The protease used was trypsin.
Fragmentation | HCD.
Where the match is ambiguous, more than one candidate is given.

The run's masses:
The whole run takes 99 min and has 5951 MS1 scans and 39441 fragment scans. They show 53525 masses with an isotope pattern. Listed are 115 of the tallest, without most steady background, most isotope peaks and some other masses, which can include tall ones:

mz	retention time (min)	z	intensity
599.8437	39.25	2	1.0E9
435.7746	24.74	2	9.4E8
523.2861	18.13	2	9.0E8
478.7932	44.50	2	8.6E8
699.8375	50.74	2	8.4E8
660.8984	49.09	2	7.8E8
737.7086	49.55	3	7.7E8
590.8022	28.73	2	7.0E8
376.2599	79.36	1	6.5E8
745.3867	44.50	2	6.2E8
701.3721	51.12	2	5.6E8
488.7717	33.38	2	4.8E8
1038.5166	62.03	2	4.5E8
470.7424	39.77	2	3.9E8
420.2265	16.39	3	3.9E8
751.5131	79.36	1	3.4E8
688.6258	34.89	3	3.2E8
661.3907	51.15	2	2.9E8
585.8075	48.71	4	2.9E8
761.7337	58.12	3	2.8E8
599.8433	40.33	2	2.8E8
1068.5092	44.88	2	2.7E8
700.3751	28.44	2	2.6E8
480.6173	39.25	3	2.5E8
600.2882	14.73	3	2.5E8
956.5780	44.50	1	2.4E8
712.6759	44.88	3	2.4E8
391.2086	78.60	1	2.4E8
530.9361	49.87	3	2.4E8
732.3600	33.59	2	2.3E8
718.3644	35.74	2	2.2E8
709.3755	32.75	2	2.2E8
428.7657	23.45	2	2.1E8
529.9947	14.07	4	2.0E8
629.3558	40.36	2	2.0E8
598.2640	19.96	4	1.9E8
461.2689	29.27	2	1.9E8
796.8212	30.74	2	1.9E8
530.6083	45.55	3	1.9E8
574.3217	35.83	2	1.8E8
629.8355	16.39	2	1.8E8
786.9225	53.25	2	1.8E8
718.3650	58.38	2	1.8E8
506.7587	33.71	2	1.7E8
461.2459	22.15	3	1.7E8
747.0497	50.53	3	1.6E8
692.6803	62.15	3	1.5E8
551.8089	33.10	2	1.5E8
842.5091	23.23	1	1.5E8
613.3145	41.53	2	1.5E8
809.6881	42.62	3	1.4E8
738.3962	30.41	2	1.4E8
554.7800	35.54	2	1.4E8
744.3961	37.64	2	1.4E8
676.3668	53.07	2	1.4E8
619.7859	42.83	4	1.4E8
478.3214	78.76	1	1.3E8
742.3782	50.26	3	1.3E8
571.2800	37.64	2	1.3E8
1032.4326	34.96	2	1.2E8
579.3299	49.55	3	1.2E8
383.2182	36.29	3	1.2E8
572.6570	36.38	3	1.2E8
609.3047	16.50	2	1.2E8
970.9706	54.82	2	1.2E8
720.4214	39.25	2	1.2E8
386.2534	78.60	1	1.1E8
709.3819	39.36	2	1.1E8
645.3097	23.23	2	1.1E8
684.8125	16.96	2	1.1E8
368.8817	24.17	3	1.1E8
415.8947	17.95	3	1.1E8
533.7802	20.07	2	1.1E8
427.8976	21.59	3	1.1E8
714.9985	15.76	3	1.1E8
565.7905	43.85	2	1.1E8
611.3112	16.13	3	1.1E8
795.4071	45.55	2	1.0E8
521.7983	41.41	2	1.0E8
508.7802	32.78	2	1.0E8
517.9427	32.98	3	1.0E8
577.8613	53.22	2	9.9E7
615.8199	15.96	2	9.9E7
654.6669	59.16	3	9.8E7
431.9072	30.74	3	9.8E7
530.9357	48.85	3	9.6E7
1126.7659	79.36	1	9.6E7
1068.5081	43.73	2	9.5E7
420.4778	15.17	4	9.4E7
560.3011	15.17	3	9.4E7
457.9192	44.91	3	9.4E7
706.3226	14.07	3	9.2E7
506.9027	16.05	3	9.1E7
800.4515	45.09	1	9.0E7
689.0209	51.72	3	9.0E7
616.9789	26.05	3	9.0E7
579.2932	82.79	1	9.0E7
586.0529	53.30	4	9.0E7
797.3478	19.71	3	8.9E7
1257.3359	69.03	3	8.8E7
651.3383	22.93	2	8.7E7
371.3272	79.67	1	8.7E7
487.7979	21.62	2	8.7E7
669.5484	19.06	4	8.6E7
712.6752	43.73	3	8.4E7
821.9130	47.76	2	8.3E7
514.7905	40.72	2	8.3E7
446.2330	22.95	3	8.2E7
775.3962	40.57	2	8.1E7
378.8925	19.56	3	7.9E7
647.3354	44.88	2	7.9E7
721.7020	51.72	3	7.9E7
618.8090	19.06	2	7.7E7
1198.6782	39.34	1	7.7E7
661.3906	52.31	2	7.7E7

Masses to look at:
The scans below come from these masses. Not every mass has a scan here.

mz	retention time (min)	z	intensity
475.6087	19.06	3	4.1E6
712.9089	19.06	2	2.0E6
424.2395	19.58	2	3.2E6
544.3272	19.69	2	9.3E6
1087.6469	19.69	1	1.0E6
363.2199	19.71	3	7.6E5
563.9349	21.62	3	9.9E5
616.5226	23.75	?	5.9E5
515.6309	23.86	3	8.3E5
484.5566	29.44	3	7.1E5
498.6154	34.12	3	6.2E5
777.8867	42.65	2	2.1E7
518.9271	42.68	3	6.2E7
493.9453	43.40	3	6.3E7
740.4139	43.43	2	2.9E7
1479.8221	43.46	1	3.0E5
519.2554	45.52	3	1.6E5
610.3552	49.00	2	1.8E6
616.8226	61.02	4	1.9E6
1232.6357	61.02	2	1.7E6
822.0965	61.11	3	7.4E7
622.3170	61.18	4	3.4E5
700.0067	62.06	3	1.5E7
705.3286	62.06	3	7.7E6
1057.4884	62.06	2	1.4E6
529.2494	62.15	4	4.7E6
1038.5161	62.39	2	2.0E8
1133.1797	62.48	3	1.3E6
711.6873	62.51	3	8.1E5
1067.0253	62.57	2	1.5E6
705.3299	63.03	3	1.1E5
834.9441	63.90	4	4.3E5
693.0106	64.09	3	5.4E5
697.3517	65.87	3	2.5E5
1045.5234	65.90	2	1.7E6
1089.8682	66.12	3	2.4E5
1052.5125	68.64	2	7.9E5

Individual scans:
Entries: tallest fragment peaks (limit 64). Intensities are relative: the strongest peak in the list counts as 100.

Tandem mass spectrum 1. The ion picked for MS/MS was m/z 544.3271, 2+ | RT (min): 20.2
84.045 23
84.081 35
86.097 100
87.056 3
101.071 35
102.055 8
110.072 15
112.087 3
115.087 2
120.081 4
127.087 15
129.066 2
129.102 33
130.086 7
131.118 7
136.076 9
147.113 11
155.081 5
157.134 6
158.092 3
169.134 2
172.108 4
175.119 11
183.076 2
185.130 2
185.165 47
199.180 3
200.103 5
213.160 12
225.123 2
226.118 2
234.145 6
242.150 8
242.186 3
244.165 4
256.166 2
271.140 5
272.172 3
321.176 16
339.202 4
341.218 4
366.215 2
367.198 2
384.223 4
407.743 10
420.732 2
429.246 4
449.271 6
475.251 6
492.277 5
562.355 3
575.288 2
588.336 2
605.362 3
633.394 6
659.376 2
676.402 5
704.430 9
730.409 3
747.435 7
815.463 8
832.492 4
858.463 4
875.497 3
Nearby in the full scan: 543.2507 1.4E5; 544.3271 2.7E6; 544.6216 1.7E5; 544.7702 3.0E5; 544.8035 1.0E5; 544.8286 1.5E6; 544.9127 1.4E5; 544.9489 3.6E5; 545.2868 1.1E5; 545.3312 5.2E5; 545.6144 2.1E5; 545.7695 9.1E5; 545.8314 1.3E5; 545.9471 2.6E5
Peptide: VLQAALK[Carbamyl]SSK
Reliability: 85%
Ions assigned:
84.045,immonium Q-NH3
84.081,immonium K-NH3
86.097,immonium L/I
101.071,immonium Q
129.102,y1-H2O
130.086,y1-NH3
147.113,y1
157.134,internal AL-CO
172.108,internal QA-CO
185.130,internal AL
185.165,a2
200.103,internal QA
213.160,b2
234.145,y2
242.150,internal LQ
256.166,internal AAL
271.140,internal QAA
321.176,y3
341.218,b3
384.223,internal LQAA
429.246,y8-H2O++
475.251,y4-NH3
492.277,y4
588.336,y5-NH3
605.362,y5
659.376,y6-NH3
676.402,y6
730.409,y7-NH3
747.435,y7
858.463,y8-NH3
875.497,y8

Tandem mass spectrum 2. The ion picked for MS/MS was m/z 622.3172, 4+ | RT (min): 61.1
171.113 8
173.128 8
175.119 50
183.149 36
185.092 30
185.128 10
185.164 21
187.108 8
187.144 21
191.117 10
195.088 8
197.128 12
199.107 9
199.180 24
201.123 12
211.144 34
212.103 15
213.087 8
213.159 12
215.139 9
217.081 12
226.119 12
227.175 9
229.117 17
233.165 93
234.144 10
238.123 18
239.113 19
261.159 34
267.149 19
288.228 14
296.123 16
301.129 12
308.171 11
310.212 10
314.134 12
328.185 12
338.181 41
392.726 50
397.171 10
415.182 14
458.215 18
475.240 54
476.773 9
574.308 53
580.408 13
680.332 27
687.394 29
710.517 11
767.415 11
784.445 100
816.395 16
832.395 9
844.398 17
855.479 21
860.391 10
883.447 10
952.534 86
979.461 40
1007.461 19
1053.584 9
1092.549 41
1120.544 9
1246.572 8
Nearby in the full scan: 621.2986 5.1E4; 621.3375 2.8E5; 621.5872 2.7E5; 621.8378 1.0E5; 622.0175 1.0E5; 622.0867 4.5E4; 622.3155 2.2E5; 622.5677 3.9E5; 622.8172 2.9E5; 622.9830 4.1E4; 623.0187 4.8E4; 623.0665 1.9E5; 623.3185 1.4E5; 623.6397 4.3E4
Peptide: unassigned

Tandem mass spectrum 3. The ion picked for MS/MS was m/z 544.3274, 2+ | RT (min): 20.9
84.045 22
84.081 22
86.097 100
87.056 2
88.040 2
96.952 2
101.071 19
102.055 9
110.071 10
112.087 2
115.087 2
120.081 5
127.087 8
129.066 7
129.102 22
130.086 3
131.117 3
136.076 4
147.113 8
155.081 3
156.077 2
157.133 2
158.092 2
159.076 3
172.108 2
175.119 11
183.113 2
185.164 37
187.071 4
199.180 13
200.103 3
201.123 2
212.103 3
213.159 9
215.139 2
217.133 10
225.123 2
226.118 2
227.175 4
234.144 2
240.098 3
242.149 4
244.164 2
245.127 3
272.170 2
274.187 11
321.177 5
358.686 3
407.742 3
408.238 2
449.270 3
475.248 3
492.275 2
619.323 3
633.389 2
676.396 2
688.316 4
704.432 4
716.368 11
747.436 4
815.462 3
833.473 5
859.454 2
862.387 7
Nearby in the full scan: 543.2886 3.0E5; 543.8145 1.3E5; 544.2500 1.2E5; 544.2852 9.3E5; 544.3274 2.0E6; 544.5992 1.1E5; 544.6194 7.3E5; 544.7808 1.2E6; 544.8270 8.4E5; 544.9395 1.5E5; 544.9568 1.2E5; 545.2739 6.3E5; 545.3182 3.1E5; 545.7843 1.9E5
Peptide: VLQAALK[Carbamyl]SSK
Reliability: 45%
Competing matches: [Carbamyl]-VLQAALKSSK (30%)
The site of the modification is ambiguous.
Ions assigned for the first candidate:
84.045,immonium Q-NH3
84.081,immonium K-NH3
86.097,immonium L/I
101.071,immonium Q
129.102,y1-H2O
130.086,y1-NH3
147.113,y1
185.164,a2
213.159,b2
234.144,y2
321.177,y3
475.248,y4-NH3
492.275,y4
676.396,y6
747.436,y7

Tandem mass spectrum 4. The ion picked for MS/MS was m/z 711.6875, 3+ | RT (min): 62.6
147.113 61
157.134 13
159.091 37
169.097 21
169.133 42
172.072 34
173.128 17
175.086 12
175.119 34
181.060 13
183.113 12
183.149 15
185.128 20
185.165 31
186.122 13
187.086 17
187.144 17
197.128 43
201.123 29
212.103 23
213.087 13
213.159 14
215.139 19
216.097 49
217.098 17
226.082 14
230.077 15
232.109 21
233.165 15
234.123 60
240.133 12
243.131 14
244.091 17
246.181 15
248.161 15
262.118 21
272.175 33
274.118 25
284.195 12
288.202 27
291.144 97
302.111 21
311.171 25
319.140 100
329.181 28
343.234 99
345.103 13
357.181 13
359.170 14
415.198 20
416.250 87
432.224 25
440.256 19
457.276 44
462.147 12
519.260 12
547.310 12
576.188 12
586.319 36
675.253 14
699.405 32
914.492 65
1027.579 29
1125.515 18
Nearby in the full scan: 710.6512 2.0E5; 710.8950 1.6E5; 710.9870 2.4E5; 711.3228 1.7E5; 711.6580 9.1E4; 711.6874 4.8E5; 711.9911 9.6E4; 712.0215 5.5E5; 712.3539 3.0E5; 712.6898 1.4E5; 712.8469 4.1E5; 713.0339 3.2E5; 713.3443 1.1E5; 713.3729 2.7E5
Peptide: [Carbamidomethyl]-NFLSGSDDNVISQIENPVK
Reliability: 85%
Ions assigned:
147.113,y1
172.072,b1
246.181,y2
291.144,a2
302.111,b2-NH3
311.171,internal NPV
319.140,b2
329.181,internal ISQ
343.234,y3
345.103,internal DDN
415.198,b3-NH3
432.224,b3
457.276,y4
519.260,b4
586.319,y5
699.405,y6
914.492,y8
1027.579,y9

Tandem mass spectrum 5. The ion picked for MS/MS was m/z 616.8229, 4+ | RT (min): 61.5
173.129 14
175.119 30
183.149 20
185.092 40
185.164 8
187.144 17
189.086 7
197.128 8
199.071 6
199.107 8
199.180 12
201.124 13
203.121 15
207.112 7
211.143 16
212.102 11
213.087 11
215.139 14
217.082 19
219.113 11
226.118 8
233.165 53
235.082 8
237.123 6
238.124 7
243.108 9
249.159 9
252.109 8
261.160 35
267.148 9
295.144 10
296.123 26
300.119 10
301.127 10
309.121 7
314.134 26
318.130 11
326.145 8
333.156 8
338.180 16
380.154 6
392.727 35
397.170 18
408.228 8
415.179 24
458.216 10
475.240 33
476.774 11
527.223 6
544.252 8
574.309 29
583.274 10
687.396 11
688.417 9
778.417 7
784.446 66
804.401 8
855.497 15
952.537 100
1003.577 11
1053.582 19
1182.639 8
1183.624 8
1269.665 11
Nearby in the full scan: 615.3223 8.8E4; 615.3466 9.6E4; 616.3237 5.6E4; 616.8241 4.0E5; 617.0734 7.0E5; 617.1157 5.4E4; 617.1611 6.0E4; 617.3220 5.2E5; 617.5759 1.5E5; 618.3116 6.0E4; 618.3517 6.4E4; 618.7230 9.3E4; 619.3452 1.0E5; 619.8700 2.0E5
Peptide: IFFANQTYLPSETPAPLVHYR
Reliability: 99%
Ions assigned:
175.119,y1
183.149,internal LP-CO
185.092,internal PS
189.086,internal SE-CO
199.071,internal SE-H2O
199.107,internal TP
211.143,internal LP
217.082,internal SE
219.113,internal FA
233.165,a2
238.124,y3++
243.108,internal NQ
261.160,b2
267.148,internal FF-CO
295.144,internal FF
296.123,internal PSE-H2O
300.119,internal SET-H2O
301.127,internal HY
314.134,internal PSE
318.130,internal SET
333.156,internal FAN
338.180,y2
392.727,y6++
408.228,b3
458.216,y3-NH3
475.240,y3
476.774,y8++
574.309,y4
583.274,internal PSETPA
687.396,y5
784.446,y6
804.401,b7-H2O
952.537,y8
1053.582,y9
1269.665,y11

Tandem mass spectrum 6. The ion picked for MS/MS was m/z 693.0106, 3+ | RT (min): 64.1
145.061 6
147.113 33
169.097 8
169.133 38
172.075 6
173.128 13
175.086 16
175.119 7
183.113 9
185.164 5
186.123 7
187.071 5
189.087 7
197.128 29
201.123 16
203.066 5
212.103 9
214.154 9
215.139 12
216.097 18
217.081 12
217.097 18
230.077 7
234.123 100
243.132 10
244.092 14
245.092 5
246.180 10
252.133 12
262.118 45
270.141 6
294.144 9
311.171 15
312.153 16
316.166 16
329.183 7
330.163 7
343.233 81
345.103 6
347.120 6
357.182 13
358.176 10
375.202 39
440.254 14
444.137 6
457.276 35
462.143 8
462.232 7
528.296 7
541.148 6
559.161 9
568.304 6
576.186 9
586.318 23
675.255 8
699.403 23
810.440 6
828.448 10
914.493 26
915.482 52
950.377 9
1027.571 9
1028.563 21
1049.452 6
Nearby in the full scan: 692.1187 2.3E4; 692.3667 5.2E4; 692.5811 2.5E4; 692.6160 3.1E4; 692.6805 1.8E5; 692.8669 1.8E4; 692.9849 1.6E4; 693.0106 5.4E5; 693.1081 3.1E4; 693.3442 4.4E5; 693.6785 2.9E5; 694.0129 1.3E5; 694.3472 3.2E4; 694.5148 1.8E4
Compared with scan 4, this peptide measures about 56.03 Da lighter. Shared peaks include that scan's y1, y2, y3, y4, y5 and y6.
Peptide: NFLSGSDDNVISQ[Deamidated]IENPVK
Reliability: 95%
Ions assigned:
145.061,internal SG
147.113,y1
169.133,internal PV-CO
173.128,internal LS-CO
183.113,internal LS-H2O
189.087,internal SQ[Deamidated]-CO
197.128,internal PV
201.123,internal LS
203.066,internal SD
212.103,internal NP
215.139,internal Q[Deamidated]I-CO
216.097,internal EN-CO
217.081,internal SQ[Deamidated]
230.077,internal DN
234.123,a2
243.132,internal Q[Deamidated]I
244.092,internal EN
245.092,b2-NH3
246.180,y2
262.118,b2
311.171,internal NPV
312.153,internal ISQ[Deamidated]-H2O
330.163,internal ISQ[Deamidated]
343.233,y3
345.103,internal DDN
347.120,internal SGSD
358.176,b3-NH3
375.202,b3
440.254,y4-NH3
457.276,y4
462.232,b4
568.304,y5-H2O
586.318,y5
699.403,y6
810.440,y7-H2O
828.448,y7
915.482,y8
950.377,b9
1028.563,y9
1049.452,b10

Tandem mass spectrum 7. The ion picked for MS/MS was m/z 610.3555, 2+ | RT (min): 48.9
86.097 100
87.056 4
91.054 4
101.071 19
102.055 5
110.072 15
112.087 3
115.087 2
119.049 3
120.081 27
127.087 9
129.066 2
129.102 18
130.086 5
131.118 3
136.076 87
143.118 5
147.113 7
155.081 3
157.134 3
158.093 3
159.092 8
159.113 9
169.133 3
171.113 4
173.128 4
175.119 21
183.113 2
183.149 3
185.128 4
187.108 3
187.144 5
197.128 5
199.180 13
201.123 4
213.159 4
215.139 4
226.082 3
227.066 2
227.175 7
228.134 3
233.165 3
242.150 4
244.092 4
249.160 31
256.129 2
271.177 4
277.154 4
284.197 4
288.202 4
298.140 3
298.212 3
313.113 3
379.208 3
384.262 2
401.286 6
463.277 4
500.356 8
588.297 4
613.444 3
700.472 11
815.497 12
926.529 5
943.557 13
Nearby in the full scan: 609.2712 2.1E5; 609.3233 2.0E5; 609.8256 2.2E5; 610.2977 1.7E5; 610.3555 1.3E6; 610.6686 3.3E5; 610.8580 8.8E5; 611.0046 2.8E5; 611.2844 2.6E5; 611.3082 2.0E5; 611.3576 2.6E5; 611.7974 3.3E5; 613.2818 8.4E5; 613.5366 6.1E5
Peptide: YLQDSIVLIR
Reliability: 99%
Ions assigned:
86.097,immonium L/I
101.071,immonium Q
112.087,immonium R-NH3
136.076,immonium Y
158.093,y1-NH3
173.128,internal SI-CO
175.119,y1
183.113,internal SI-H2O
199.180,internal LI-CO
201.123,internal SI
213.159,internal IV
227.175,internal LI
242.150,internal LQ
244.092,internal QD
249.160,a2
271.177,y2-NH3
277.154,b2
288.202,y2
384.262,y3-NH3
401.286,y3
463.277,y8-H2O++
500.356,y4
613.444,y5
700.472,y6
815.497,y7
926.529,y8-NH3
943.557,y8

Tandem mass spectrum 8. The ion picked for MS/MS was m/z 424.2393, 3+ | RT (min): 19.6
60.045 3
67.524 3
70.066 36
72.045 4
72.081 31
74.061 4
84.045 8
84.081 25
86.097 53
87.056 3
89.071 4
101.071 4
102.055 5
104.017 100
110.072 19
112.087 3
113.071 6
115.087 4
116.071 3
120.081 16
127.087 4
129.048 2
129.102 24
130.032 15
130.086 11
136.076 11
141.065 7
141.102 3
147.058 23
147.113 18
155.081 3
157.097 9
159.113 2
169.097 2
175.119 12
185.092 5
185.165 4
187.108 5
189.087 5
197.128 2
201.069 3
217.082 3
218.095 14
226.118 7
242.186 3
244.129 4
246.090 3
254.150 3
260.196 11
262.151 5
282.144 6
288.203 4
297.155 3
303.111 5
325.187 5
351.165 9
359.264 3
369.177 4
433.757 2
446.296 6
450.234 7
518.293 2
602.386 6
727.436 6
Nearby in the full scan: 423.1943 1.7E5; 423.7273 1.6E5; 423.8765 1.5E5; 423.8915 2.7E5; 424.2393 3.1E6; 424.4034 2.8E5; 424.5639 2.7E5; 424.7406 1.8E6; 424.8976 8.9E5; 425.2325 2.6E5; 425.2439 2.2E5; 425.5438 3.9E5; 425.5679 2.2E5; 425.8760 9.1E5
Peptide: STFLNVYSVLK
Reliability: 65%
Ions assigned:
60.045,a1
72.081,immonium V
74.061,y1++
84.081,immonium K-NH3
86.097,immonium L/I
87.056,immonium N
120.081,immonium F
129.102,y1-H2O
130.086,y1-NH3
136.076,immonium Y
147.113,y1
189.087,b2
242.186,y2-H2O
260.196,y2
359.264,y3
446.296,y4

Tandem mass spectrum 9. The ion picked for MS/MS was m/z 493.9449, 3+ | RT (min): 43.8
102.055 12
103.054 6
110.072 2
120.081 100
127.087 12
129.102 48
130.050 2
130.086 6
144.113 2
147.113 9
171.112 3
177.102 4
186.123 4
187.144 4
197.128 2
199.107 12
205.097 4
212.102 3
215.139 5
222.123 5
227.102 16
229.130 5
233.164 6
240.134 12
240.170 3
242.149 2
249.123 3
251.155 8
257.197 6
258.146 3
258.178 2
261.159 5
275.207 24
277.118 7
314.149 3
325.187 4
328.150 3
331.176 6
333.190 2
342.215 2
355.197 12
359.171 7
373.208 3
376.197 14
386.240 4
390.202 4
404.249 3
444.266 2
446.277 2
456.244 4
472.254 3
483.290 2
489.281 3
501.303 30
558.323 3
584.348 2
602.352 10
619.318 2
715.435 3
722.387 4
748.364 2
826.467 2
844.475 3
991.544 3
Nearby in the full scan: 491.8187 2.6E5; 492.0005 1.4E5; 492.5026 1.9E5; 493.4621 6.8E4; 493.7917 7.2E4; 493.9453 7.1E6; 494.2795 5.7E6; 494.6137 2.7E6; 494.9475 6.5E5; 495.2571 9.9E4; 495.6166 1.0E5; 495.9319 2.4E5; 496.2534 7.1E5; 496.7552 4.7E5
Peptide: FGK[Carbamyl]LFEITPEKK
Reliability: 85%
Ions assigned:
102.055,immonium E
120.081,immonium F
129.102,y1-H2O
130.086,y1-NH3
147.113,y1
171.112,internal TP-CO
177.102,a2
187.144,internal IT-CO
197.128,internal IT-H2O
199.107,internal TP
205.097,b2
215.139,internal IT
227.102,internal PE
229.130,internal GK[Carbamyl]
233.164,internal LF-CO
240.134,internal EK-H2O
242.149,y4-H2O++
249.123,internal FE-CO
251.155,y4++
257.197,y2-H2O
258.146,internal EK
258.178,y2-NH3
261.159,internal LF
275.207,y2
277.118,internal FE
328.150,internal TPE
342.215,internal GK[Carbamyl]L
355.197,internal PEK
359.171,b3-NH3
376.197,b3
386.240,y3-H2O
390.202,internal LFE
404.249,y3
456.244,internal TPEK
472.254,b4-NH3
483.290,y4-H2O
489.281,b4
501.303,y4
602.352,y5
619.318,b5-NH3
715.435,y6
748.364,b6-NH3
826.467,y7-H2O
844.475,y7
991.544,y8

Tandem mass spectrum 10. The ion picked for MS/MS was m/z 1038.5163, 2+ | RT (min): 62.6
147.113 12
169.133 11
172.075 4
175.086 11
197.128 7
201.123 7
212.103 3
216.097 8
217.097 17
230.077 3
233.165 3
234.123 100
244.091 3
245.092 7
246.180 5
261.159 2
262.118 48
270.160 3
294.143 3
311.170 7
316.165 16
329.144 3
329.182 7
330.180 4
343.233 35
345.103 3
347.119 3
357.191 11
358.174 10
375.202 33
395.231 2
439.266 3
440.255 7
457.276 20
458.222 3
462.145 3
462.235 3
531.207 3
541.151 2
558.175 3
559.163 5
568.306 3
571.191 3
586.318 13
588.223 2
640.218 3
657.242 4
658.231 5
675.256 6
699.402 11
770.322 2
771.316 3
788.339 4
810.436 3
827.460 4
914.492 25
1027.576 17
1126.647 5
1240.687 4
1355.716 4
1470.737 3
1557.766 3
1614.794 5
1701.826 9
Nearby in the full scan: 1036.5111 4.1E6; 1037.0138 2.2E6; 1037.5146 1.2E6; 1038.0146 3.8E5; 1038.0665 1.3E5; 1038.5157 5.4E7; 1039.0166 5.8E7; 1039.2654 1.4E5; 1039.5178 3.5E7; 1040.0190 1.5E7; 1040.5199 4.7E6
Against scan 4, this peptide measures about 57.02 Da lighter. The peaks in common include scan 4's y1, y2, y3, y4, y5, y6, y8 and y9. Moved by the same mass: that scan's b2 to 262.118, b3 to 375.202, b4 to 462.235.
Peptide: NFLSGSDDNVISQIENPVK
Reliability: 99%
Ions assigned:
147.113,y1
169.133,internal PV-CO
197.128,internal PV
201.123,internal LS
212.103,internal NP
216.097,internal SQ
230.077,internal DN
233.165,internal FL-CO
234.123,a2
244.091,internal EN
245.092,b2-NH3
246.180,y2
261.159,internal FL
262.118,b2
311.170,internal NPV
329.144,internal DNV
329.182,internal ISQ
343.233,y3
345.103,internal DDN
347.119,internal SGSD
357.191,b3-H2O
358.174,b3-NH3
375.202,b3
439.266,y4-H2O
457.276,y4
458.222,internal SQIE
462.235,b4
568.306,y5-H2O
586.318,y5
699.402,y6
810.436,y7-NH3
827.460,y7
914.492,y8
1027.576,y9
1126.647,y10
1240.687,y11
1355.716,y12
1470.737,y13
1557.766,y14
1614.794,y15
1701.826,y16

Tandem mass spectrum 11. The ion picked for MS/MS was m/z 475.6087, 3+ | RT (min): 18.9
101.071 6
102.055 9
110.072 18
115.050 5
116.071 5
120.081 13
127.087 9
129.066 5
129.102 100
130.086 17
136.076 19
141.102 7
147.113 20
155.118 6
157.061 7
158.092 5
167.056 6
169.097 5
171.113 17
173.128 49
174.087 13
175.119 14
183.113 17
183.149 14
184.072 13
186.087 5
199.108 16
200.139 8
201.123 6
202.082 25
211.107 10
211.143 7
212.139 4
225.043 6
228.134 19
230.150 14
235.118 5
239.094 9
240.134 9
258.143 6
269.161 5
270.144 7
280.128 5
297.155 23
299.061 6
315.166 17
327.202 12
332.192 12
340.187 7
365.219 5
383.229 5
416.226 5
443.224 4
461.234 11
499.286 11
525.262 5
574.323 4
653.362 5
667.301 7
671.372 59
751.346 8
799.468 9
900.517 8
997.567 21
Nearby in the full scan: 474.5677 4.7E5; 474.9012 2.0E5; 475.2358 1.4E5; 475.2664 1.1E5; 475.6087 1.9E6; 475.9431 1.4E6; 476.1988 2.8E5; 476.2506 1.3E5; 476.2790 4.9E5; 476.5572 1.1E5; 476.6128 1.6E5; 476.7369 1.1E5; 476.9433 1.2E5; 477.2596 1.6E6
Peptide: INSIPTKPIEGQK
Reliability: 99%
Ions assigned:
101.071,immonium Q
102.055,immonium E
129.102,y1-H2O
130.086,y1-NH3
147.113,y1
200.139,a2
211.107,b2-NH3
228.134,b2
258.143,y2-NH3
297.155,b3-H2O
315.166,b3
327.202,internal PTK
332.192,y3
340.187,internal PIE
443.224,y4-H2O
461.234,y4
499.286,y9++
574.323,y5
653.362,y6-H2O
671.372,y6
799.468,y7
900.517,y8
997.567,y9

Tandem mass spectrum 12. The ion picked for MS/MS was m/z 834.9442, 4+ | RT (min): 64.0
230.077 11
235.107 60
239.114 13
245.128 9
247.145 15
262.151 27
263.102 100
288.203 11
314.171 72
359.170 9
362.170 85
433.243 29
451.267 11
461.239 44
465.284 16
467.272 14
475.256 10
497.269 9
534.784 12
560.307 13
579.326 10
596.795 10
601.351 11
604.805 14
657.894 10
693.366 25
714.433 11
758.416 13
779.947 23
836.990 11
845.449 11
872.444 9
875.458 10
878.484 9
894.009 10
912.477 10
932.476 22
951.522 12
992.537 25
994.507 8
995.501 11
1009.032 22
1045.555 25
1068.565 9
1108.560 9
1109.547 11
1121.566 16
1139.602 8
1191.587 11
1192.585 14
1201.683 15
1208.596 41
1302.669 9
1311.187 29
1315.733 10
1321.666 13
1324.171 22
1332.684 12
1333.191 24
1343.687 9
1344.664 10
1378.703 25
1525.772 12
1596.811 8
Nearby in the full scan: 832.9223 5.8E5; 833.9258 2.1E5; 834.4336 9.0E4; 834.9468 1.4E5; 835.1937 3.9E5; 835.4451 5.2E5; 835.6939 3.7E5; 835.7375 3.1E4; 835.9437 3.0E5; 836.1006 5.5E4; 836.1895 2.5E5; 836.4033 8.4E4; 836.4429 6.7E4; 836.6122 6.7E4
Peptide: VVDFVIPVNRPGK[Succinyl]FEAFGLSENKNQYLR
Reliability: 25%
Competing matches: VVDFVIPVNRPGK[Succinyl]FEAFLGSENKNQYLR (10%)
These differ by one swap of neighbours.
Ions assigned for the first candidate:
288.203,y2
314.171,b3
362.170,internal VDF
433.243,a4
451.267,y3
461.239,b4
467.272,internal PVNR
475.256,internal DFVI
560.307,b5
579.326,y4
693.366,y5
1324.171,y22-NH3++
1332.684,y22++
1333.191,y22++ isotope

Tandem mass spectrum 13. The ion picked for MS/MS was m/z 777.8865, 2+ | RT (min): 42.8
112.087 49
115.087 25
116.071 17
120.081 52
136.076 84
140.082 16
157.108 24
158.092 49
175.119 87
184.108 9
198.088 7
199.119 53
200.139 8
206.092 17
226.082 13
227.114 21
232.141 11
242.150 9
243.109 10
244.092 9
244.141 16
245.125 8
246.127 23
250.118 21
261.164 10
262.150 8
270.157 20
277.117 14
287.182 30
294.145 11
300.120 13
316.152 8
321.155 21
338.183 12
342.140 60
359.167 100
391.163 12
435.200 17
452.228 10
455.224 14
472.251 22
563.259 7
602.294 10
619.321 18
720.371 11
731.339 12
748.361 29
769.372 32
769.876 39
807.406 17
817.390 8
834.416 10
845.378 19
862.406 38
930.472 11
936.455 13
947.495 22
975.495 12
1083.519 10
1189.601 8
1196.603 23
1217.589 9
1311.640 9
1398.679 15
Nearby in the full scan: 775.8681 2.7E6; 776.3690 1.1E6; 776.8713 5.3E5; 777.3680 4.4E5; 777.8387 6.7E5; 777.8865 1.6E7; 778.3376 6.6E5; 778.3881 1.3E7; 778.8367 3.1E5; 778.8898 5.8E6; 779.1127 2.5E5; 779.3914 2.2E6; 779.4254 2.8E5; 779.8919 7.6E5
Peptide: RSDLFENLQNYR
Reliability: 99%
Ions assigned:
112.087,immonium R-NH3
120.081,immonium F
136.076,immonium Y
157.108,y1-H2O
158.092,y1-NH3
175.119,y1
226.082,internal EN-H2O
227.114,b2-NH3
242.150,internal LQ
243.109,internal QN
244.092,internal EN
244.141,b2
277.117,internal FE
316.152,internal SDL
321.155,y2-NH3
338.183,y2
342.140,b3-NH3
359.167,b3
391.163,internal FEN
435.200,y3-NH3
452.228,y3
455.224,b4-NH3
472.251,b4
563.259,y4-NH3
602.294,b5-NH3
619.321,b5
720.371,a6
731.339,b6-NH3
748.361,b6
769.372,prec-NH3++
769.876,prec-NH3++ isotope
807.406,y6
834.416,a7
845.378,b7-NH3
862.406,b7
936.455,y7
947.495,a8
975.495,b8
1083.519,y8
1189.601,a10
1196.603,y9
1217.589,b10
1311.640,y10
1398.679,y11

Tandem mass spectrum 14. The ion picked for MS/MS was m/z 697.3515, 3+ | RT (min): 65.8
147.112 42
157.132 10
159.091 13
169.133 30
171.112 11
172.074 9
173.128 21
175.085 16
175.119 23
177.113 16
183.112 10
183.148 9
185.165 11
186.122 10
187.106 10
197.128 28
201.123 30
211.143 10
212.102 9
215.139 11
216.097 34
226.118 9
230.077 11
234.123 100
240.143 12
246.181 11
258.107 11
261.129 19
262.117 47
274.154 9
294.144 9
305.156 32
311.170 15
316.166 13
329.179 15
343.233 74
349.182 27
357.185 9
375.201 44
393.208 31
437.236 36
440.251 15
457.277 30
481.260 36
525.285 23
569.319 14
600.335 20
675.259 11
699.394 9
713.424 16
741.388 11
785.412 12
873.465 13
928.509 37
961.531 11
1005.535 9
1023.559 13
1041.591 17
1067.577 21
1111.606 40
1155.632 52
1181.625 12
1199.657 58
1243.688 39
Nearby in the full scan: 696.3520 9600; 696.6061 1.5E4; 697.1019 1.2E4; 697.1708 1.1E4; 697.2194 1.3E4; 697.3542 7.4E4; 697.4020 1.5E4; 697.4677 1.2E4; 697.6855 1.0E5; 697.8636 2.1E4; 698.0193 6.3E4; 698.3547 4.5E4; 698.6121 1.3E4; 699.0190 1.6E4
Against scan 10, this peptide measures about 14.01 Da heavier. Recurring here: scan 10's b2, b3, y1, y2, y3 and y4. Moved by the same mass: scan 10's y5 to 600.335, y6 to 713.424, y8 to 928.509, y9 to 1041.591.
Peptide: NFLSGSDDNVISQIE[Methyl]NPVK
Reliability: 90%
Ions assigned:
147.112,y1
234.123,a2
246.181,y2
262.117,b2
311.170,internal NPV
329.179,internal ISQ
343.233,y3
375.201,b3
440.251,y4-NH3
457.277,y4
600.335,y5
713.424,y6
928.509,y8
1041.591,y9

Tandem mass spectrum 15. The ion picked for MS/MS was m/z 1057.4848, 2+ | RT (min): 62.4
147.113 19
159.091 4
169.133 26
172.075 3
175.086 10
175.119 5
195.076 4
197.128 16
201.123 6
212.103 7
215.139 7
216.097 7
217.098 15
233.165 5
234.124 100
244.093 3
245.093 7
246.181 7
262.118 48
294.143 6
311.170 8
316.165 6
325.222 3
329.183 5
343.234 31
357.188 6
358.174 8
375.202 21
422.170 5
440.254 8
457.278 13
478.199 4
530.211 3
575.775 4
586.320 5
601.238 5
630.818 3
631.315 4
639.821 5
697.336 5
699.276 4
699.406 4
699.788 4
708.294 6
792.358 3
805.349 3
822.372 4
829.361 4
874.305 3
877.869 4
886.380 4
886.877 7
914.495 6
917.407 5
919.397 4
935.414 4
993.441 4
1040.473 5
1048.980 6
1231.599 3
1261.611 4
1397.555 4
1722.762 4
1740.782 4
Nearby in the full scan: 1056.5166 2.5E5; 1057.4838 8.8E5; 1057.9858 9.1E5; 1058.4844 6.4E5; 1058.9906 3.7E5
Compared with scan 4, the neutral mass is about 19.09 Da lighter. Recurring here: that scan's y1, y2, y3, y4, y5, y6 and y8.
Peptide: NFLSGSDDNVISQIENPVK plus a calcium ion in place of two protons (+37.947 Da), site not determined
Reliability: 90%
Ions assigned:
147.113,y1
169.133,internal PV-CO
197.128,internal PV
201.123,internal LS
212.103,internal NP
216.097,internal SQ
234.124,a2
244.093,internal EN
245.093,b2-NH3
246.181,y2
262.118,b2
311.170,internal NPV
325.222,y3-H2O
329.183,internal ISQ
343.234,y3
357.188,b3-H2O
358.174,b3-NH3
375.202,b3
440.254,y4-NH3
457.278,y4
586.320,y5
697.336,y12++
699.406,y6
914.495,y8
1048.980,prec-NH3++
1397.555,b13-H2O
1722.762,y16-NH3

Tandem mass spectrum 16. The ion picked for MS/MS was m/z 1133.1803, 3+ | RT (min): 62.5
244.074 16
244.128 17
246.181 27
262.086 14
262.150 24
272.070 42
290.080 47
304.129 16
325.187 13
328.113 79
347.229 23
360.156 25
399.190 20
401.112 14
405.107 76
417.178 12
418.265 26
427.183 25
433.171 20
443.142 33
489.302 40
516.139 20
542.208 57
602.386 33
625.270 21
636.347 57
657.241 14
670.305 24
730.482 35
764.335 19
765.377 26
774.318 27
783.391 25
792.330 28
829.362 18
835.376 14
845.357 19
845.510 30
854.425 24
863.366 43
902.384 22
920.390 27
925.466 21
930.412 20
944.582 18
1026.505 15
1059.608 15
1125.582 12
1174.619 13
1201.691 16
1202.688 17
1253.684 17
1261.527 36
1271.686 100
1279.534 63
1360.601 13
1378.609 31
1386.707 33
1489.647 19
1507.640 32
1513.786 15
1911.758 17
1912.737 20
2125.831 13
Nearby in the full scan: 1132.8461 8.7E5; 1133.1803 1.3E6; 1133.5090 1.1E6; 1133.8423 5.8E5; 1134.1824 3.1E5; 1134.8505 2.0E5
Peptide: EGYTGFHAGPFDVEC[Carbamidomethyl]EDVDPDDVDKLAATVK selected as M+1
Reliability: 90%
Ions assigned:
244.128,internal DK
246.181,y2
262.086,internal EC[Carbamidomethyl]-CO
272.070,internal EC[Carbamidomethyl]-H2O
290.080,internal EC[Carbamidomethyl]
328.113,internal DPD
347.229,y3
360.156,internal PFD
405.107,internal C[Carbamidomethyl]ED
417.178,internal GPFD
418.265,y4
427.183,internal DVDP
433.171,b4-H2O
443.142,internal DPDD
489.302,y5
542.208,internal PDDVD
602.386,y6
636.347,y12++
670.305,internal PDDVDK
730.482,y7
764.335,a7
774.318,b7-H2O
792.330,b7
835.376,a8
845.357,b8-H2O
845.510,y8
863.366,b8
902.384,b9-H2O
920.390,b9
944.582,y9
1059.608,y10
1174.619,y11
1253.684,y12-H2O
1261.527,b12-H2O
1271.686,y12
1279.534,b12
1360.601,b13-H2O
1378.609,b13
1386.707,y13
1489.647,b14-H2O
1507.640,b14
1911.758,b17
2125.831,b19

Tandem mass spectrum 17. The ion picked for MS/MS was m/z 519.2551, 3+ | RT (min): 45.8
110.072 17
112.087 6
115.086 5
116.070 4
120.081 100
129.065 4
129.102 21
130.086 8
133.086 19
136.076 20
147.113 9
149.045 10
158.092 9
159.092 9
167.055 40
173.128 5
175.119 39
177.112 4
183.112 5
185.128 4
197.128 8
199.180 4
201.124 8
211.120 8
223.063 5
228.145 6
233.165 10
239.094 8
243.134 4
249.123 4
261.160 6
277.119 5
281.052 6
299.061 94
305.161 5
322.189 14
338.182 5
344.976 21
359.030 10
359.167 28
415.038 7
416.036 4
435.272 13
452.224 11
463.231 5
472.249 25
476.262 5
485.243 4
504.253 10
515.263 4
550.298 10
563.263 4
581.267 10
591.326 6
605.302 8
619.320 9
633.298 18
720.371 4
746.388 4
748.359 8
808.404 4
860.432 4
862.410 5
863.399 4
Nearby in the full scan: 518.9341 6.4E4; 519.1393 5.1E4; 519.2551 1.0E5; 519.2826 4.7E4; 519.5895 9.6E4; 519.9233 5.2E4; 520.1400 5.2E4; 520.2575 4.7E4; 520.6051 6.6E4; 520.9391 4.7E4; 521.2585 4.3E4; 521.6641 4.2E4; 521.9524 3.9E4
Compared with scan 13, the neutral mass is about 0.99 Da heavier. The peaks in common include scan 13's b3, b4, b5, b6, b7, y1, y2 and y3.
Peptide: RSDLFENLQ[Deamidated]NYR
Reliability: 95%
Ions assigned:
112.087,immonium R-NH3
120.081,immonium F
136.076,immonium Y
158.092,y1-NH3
175.119,y1
338.182,y2
359.167,b3
452.224,y3
472.249,b4
581.267,y4
591.326,a5
619.320,b5
720.371,a6
748.359,b6
862.410,b7

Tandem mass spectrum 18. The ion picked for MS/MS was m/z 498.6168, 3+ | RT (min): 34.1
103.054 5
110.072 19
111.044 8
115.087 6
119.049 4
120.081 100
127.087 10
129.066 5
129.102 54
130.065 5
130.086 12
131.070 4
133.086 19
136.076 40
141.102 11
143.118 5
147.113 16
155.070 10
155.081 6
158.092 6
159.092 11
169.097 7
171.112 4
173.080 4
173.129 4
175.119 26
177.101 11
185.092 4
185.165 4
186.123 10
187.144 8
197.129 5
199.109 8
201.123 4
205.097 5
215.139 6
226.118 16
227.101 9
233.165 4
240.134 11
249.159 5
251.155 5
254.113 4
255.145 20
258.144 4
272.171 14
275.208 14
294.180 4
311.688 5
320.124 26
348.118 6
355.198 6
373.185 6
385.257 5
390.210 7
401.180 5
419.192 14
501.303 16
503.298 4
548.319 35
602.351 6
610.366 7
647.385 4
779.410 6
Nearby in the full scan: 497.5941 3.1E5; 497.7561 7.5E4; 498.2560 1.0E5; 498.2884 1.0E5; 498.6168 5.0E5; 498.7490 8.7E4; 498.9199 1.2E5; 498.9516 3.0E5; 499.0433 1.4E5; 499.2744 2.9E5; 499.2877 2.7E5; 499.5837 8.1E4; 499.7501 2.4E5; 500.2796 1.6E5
Compared with scan 9, the neutral mass is about 14.02 Da heavier. Recurring here: scan 9's b2, y1, y2, y4, y4++ and y5. Moved by the same mass: that scan's b3 to 390.210, b4 to 503.298.
Peptide: FGK[Carbamidomethyl]LFEITPEKK
Reliability: 65%
Competing matches: [Carbamidomethyl]-FGKLFEITPEKK (5%)
The site of the modification is ambiguous.
Ions assigned for the first candidate:
120.081,immonium F
129.102,y1-H2O
130.086,y1-NH3
147.113,y1
177.101,a2
205.097,b2
251.155,y4++
275.208,y2
355.198,internal PEK
373.185,b3-NH3
390.210,b3
501.303,y4
503.298,b4
602.351,y5
779.410,b6

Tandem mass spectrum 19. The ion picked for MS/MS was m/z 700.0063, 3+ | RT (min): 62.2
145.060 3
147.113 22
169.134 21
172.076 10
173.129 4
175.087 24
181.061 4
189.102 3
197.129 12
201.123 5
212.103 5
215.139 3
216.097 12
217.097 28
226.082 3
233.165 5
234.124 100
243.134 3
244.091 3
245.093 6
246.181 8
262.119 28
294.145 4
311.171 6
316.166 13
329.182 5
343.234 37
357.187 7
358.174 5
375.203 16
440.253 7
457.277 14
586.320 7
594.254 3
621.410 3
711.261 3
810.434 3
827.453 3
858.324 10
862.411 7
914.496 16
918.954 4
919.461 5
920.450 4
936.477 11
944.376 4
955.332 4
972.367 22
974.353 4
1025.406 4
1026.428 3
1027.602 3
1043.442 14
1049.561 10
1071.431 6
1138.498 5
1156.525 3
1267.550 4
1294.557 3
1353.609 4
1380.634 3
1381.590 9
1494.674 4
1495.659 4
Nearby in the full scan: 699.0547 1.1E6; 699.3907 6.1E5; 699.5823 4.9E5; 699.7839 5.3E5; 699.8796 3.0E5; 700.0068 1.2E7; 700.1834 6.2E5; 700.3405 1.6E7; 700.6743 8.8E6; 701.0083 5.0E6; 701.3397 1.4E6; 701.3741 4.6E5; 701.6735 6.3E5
Peptide: not identified

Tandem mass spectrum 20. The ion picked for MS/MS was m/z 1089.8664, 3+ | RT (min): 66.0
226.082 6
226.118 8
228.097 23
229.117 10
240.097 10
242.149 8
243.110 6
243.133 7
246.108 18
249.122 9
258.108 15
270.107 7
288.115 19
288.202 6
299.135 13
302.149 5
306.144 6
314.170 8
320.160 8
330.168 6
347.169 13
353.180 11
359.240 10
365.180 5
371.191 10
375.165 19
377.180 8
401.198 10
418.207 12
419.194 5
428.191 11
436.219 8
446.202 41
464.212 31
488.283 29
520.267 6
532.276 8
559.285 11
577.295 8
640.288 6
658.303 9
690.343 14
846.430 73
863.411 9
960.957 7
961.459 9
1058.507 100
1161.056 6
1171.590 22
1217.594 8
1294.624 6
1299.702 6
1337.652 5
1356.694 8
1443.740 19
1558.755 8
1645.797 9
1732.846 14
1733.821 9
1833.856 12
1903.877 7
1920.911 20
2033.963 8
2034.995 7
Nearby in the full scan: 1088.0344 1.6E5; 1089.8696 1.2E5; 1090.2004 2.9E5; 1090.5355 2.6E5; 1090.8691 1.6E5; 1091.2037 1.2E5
Peptide: SGTFAIEQLSEALSTSSDSGKLPDGVSDEALR
Reliability: 99%
Ions assigned:
228.097,b3-H2O
240.097,internal EQ-H2O
242.149,internal QL
243.133,internal IE
246.108,b3
249.122,internal TF
258.108,internal EQ
270.107,internal PDG
288.202,y2
302.149,internal TFA-H2O
306.144,internal GTF
314.170,internal AIE
320.160,internal TFA
330.168,internal LSE
353.180,internal IEQ-H2O
359.240,y3
371.191,internal IEQ
375.165,b4-H2O
377.180,internal GTFA
436.219,a5
446.202,b5-H2O
464.212,b5
488.283,y4
559.285,b6-H2O
577.295,b6
690.343,y6
846.430,y8
960.957,y19++
961.459,y9
1058.507,y10
1161.056,y23++
1171.590,y11
1217.594,y24++
1356.694,y13
1443.740,y14
1558.755,y15
1645.797,y16
1732.846,y17
1903.877,y19-NH3
1920.911,y19

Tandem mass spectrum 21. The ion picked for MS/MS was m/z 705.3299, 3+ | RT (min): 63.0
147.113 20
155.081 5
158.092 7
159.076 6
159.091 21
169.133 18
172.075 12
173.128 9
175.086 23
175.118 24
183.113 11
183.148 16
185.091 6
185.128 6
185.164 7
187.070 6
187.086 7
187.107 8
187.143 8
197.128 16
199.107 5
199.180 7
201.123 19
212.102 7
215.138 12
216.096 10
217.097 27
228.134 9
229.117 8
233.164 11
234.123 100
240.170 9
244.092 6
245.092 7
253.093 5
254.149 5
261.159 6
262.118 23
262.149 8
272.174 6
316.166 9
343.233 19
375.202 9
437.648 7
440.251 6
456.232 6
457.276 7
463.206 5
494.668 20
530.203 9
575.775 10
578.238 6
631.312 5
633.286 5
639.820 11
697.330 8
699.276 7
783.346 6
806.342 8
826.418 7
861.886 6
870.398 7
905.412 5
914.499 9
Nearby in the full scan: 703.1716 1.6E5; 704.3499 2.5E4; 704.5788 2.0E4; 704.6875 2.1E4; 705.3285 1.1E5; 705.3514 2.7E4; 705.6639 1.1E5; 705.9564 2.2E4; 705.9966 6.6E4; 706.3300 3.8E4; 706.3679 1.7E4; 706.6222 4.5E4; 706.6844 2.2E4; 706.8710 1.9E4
Peptide: NFLSGSDDNVISQIENPVK with a calcium ion in place of two protons (+37.947 Da); the site is not settled
Reliability: 40%
Ions assigned:
147.113,y1
234.123,a2
245.092,b2-NH3
262.118,b2
343.233,y3
375.202,b3
440.251,y4-NH3
457.276,y4
697.330,y12++
870.398,y16++
914.499,y8

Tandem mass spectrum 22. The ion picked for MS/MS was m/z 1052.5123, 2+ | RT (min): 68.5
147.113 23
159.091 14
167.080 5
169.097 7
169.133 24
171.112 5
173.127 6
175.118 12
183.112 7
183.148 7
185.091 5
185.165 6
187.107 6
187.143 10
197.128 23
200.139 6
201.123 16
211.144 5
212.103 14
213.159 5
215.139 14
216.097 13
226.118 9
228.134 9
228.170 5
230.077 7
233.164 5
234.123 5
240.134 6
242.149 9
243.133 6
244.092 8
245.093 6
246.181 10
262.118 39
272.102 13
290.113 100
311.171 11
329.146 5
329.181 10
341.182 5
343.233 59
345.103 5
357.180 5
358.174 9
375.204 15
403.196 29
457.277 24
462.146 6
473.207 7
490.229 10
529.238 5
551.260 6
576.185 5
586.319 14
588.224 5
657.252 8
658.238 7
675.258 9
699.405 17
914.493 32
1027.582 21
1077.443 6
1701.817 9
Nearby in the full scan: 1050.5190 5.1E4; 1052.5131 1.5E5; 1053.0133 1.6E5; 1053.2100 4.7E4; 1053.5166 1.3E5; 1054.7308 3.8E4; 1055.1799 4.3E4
Compared with scan 10, the neutral mass is about 27.99 Da heavier. Recurring here: that scan's y2, y3, y4, y5, y6, y8, y9 and y16. Moved by the same mass: scan 10's b2 to 290.113, b3 to 403.196, b4 to 490.229.
Peptide: [Formyl]-NFLSGSDDNVISQIENPVK
Reliability: 85%
Ions assigned:
147.113,y1
169.133,internal PV-CO
173.127,internal LS-CO
183.112,internal LS-H2O
185.165,internal VI-CO
197.128,internal PV
201.123,internal LS
212.103,internal NP
213.159,internal VI
215.139,internal IE-CO
216.097,internal SQ
228.170,y2-H2O
230.077,internal DN
242.149,internal QI
243.133,internal IE
244.092,internal EN
246.181,y2
262.118,a2
272.102,b2-H2O
290.113,b2
311.171,internal NPV
329.146,internal DNV
329.181,internal ISQ
343.233,y3
345.103,internal DDN
375.204,a3
403.196,b3
457.277,y4
473.207,b4-NH3
490.229,b4
529.238,b5-H2O
586.319,y5
699.405,y6
914.493,y8
1027.582,y9
1077.443,b10
1701.817,y16

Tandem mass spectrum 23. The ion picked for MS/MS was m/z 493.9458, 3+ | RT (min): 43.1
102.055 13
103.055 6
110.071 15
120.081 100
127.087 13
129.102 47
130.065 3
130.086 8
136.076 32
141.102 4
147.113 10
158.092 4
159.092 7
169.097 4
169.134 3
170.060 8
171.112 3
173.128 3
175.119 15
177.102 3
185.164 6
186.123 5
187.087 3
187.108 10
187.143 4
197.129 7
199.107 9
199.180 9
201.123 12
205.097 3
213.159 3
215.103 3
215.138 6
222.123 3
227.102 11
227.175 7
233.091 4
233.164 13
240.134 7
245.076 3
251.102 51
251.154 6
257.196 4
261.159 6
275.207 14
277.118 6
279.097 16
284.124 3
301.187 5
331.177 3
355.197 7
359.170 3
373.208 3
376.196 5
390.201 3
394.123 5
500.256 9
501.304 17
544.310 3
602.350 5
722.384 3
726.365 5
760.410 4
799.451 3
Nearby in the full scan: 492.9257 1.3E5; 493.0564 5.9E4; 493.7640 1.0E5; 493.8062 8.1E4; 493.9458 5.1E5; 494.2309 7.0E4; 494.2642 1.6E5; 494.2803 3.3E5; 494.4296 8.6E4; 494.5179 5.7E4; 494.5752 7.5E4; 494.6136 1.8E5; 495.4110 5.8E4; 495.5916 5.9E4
Peptide: FGK[Carbamyl]LFEITPEKK
Reliability: 40%
Ions assigned:
102.055,immonium E
120.081,immonium F
129.102,y1-H2O
130.086,y1-NH3
147.113,y1
177.102,a2
187.087,b2-H2O
205.097,b2
251.154,y4++
257.196,y2-H2O
275.207,y2
355.197,internal PEK
359.170,b3-NH3
376.196,b3
390.201,internal LFE
501.304,y4
544.310,y9-NH3++
602.350,y5

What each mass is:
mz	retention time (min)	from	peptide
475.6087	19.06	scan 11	INSIPTKPIEGQK
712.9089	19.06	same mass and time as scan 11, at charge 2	INSIPTKPIEGQK
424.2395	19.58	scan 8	STFLNVYSVLK (uncertain)
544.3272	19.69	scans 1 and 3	VLQAALK[Carbamyl]SSK
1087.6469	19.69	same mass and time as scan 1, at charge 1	VLQAALK[Carbamyl]SSK
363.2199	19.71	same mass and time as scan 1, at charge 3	VLQAALK[Carbamyl]SSK
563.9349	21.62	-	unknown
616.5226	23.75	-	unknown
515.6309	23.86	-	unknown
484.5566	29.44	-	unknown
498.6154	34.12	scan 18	FGK[Carbamidomethyl]LFEITPEKK (uncertain)
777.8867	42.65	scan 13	RSDLFENLQNYR
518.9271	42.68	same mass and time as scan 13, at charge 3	RSDLFENLQNYR
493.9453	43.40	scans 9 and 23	FGK[Carbamyl]LFEITPEKK
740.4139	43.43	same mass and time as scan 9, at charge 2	FGK[Carbamyl]LFEITPEKK
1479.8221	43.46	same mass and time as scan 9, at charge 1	FGK[Carbamyl]LFEITPEKK
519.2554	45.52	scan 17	RSDLFENLQ[Deamidated]NYR
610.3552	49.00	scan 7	YLQDSIVLIR
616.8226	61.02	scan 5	IFFANQTYLPSETPAPLVHYR
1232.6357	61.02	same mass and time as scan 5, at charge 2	IFFANQTYLPSETPAPLVHYR
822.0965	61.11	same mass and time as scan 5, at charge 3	IFFANQTYLPSETPAPLVHYR
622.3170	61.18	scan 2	unknown
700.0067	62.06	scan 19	unknown
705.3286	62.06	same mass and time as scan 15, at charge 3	NFLSGSDDNVISQIENPVK, carrying a calcium ion in place of two protons (+37.947 Da) at an undetermined site
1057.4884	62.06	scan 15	NFLSGSDDNVISQIENPVK with a calcium ion in place of two protons (+37.947 Da) (unlocalised)
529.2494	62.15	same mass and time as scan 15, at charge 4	NFLSGSDDNVISQIENPVK plus a calcium ion in place of two protons (+37.947 Da), site not determined
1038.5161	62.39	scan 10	NFLSGSDDNVISQIENPVK
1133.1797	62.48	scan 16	EGYTGFHAGPFDVEC[Carbamidomethyl]EDVDPDDVDKLAATVK selected as M+1
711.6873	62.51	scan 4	[Carbamidomethyl]-NFLSGSDDNVISQIENPVK
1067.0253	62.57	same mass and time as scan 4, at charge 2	[Carbamidomethyl]-NFLSGSDDNVISQIENPVK
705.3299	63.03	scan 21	NFLSGSDDNVISQIENPVK with a calcium ion in place of two protons (+37.947 Da); the site is not settled (only a guess)
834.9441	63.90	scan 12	VVDFVIPVNRPGK[Succinyl]FEAFGLSENKNQYLR (only a guess)
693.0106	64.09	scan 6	NFLSGSDDNVISQ[Deamidated]IENPVK
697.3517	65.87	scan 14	NFLSGSDDNVISQIE[Methyl]NPVK
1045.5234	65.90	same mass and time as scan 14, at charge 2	NFLSGSDDNVISQIE[Methyl]NPVK
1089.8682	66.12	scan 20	SGTFAIEQLSEALSTSSDSGKLPDGVSDEALR
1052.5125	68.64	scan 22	[Formyl]-NFLSGSDDNVISQIENPVK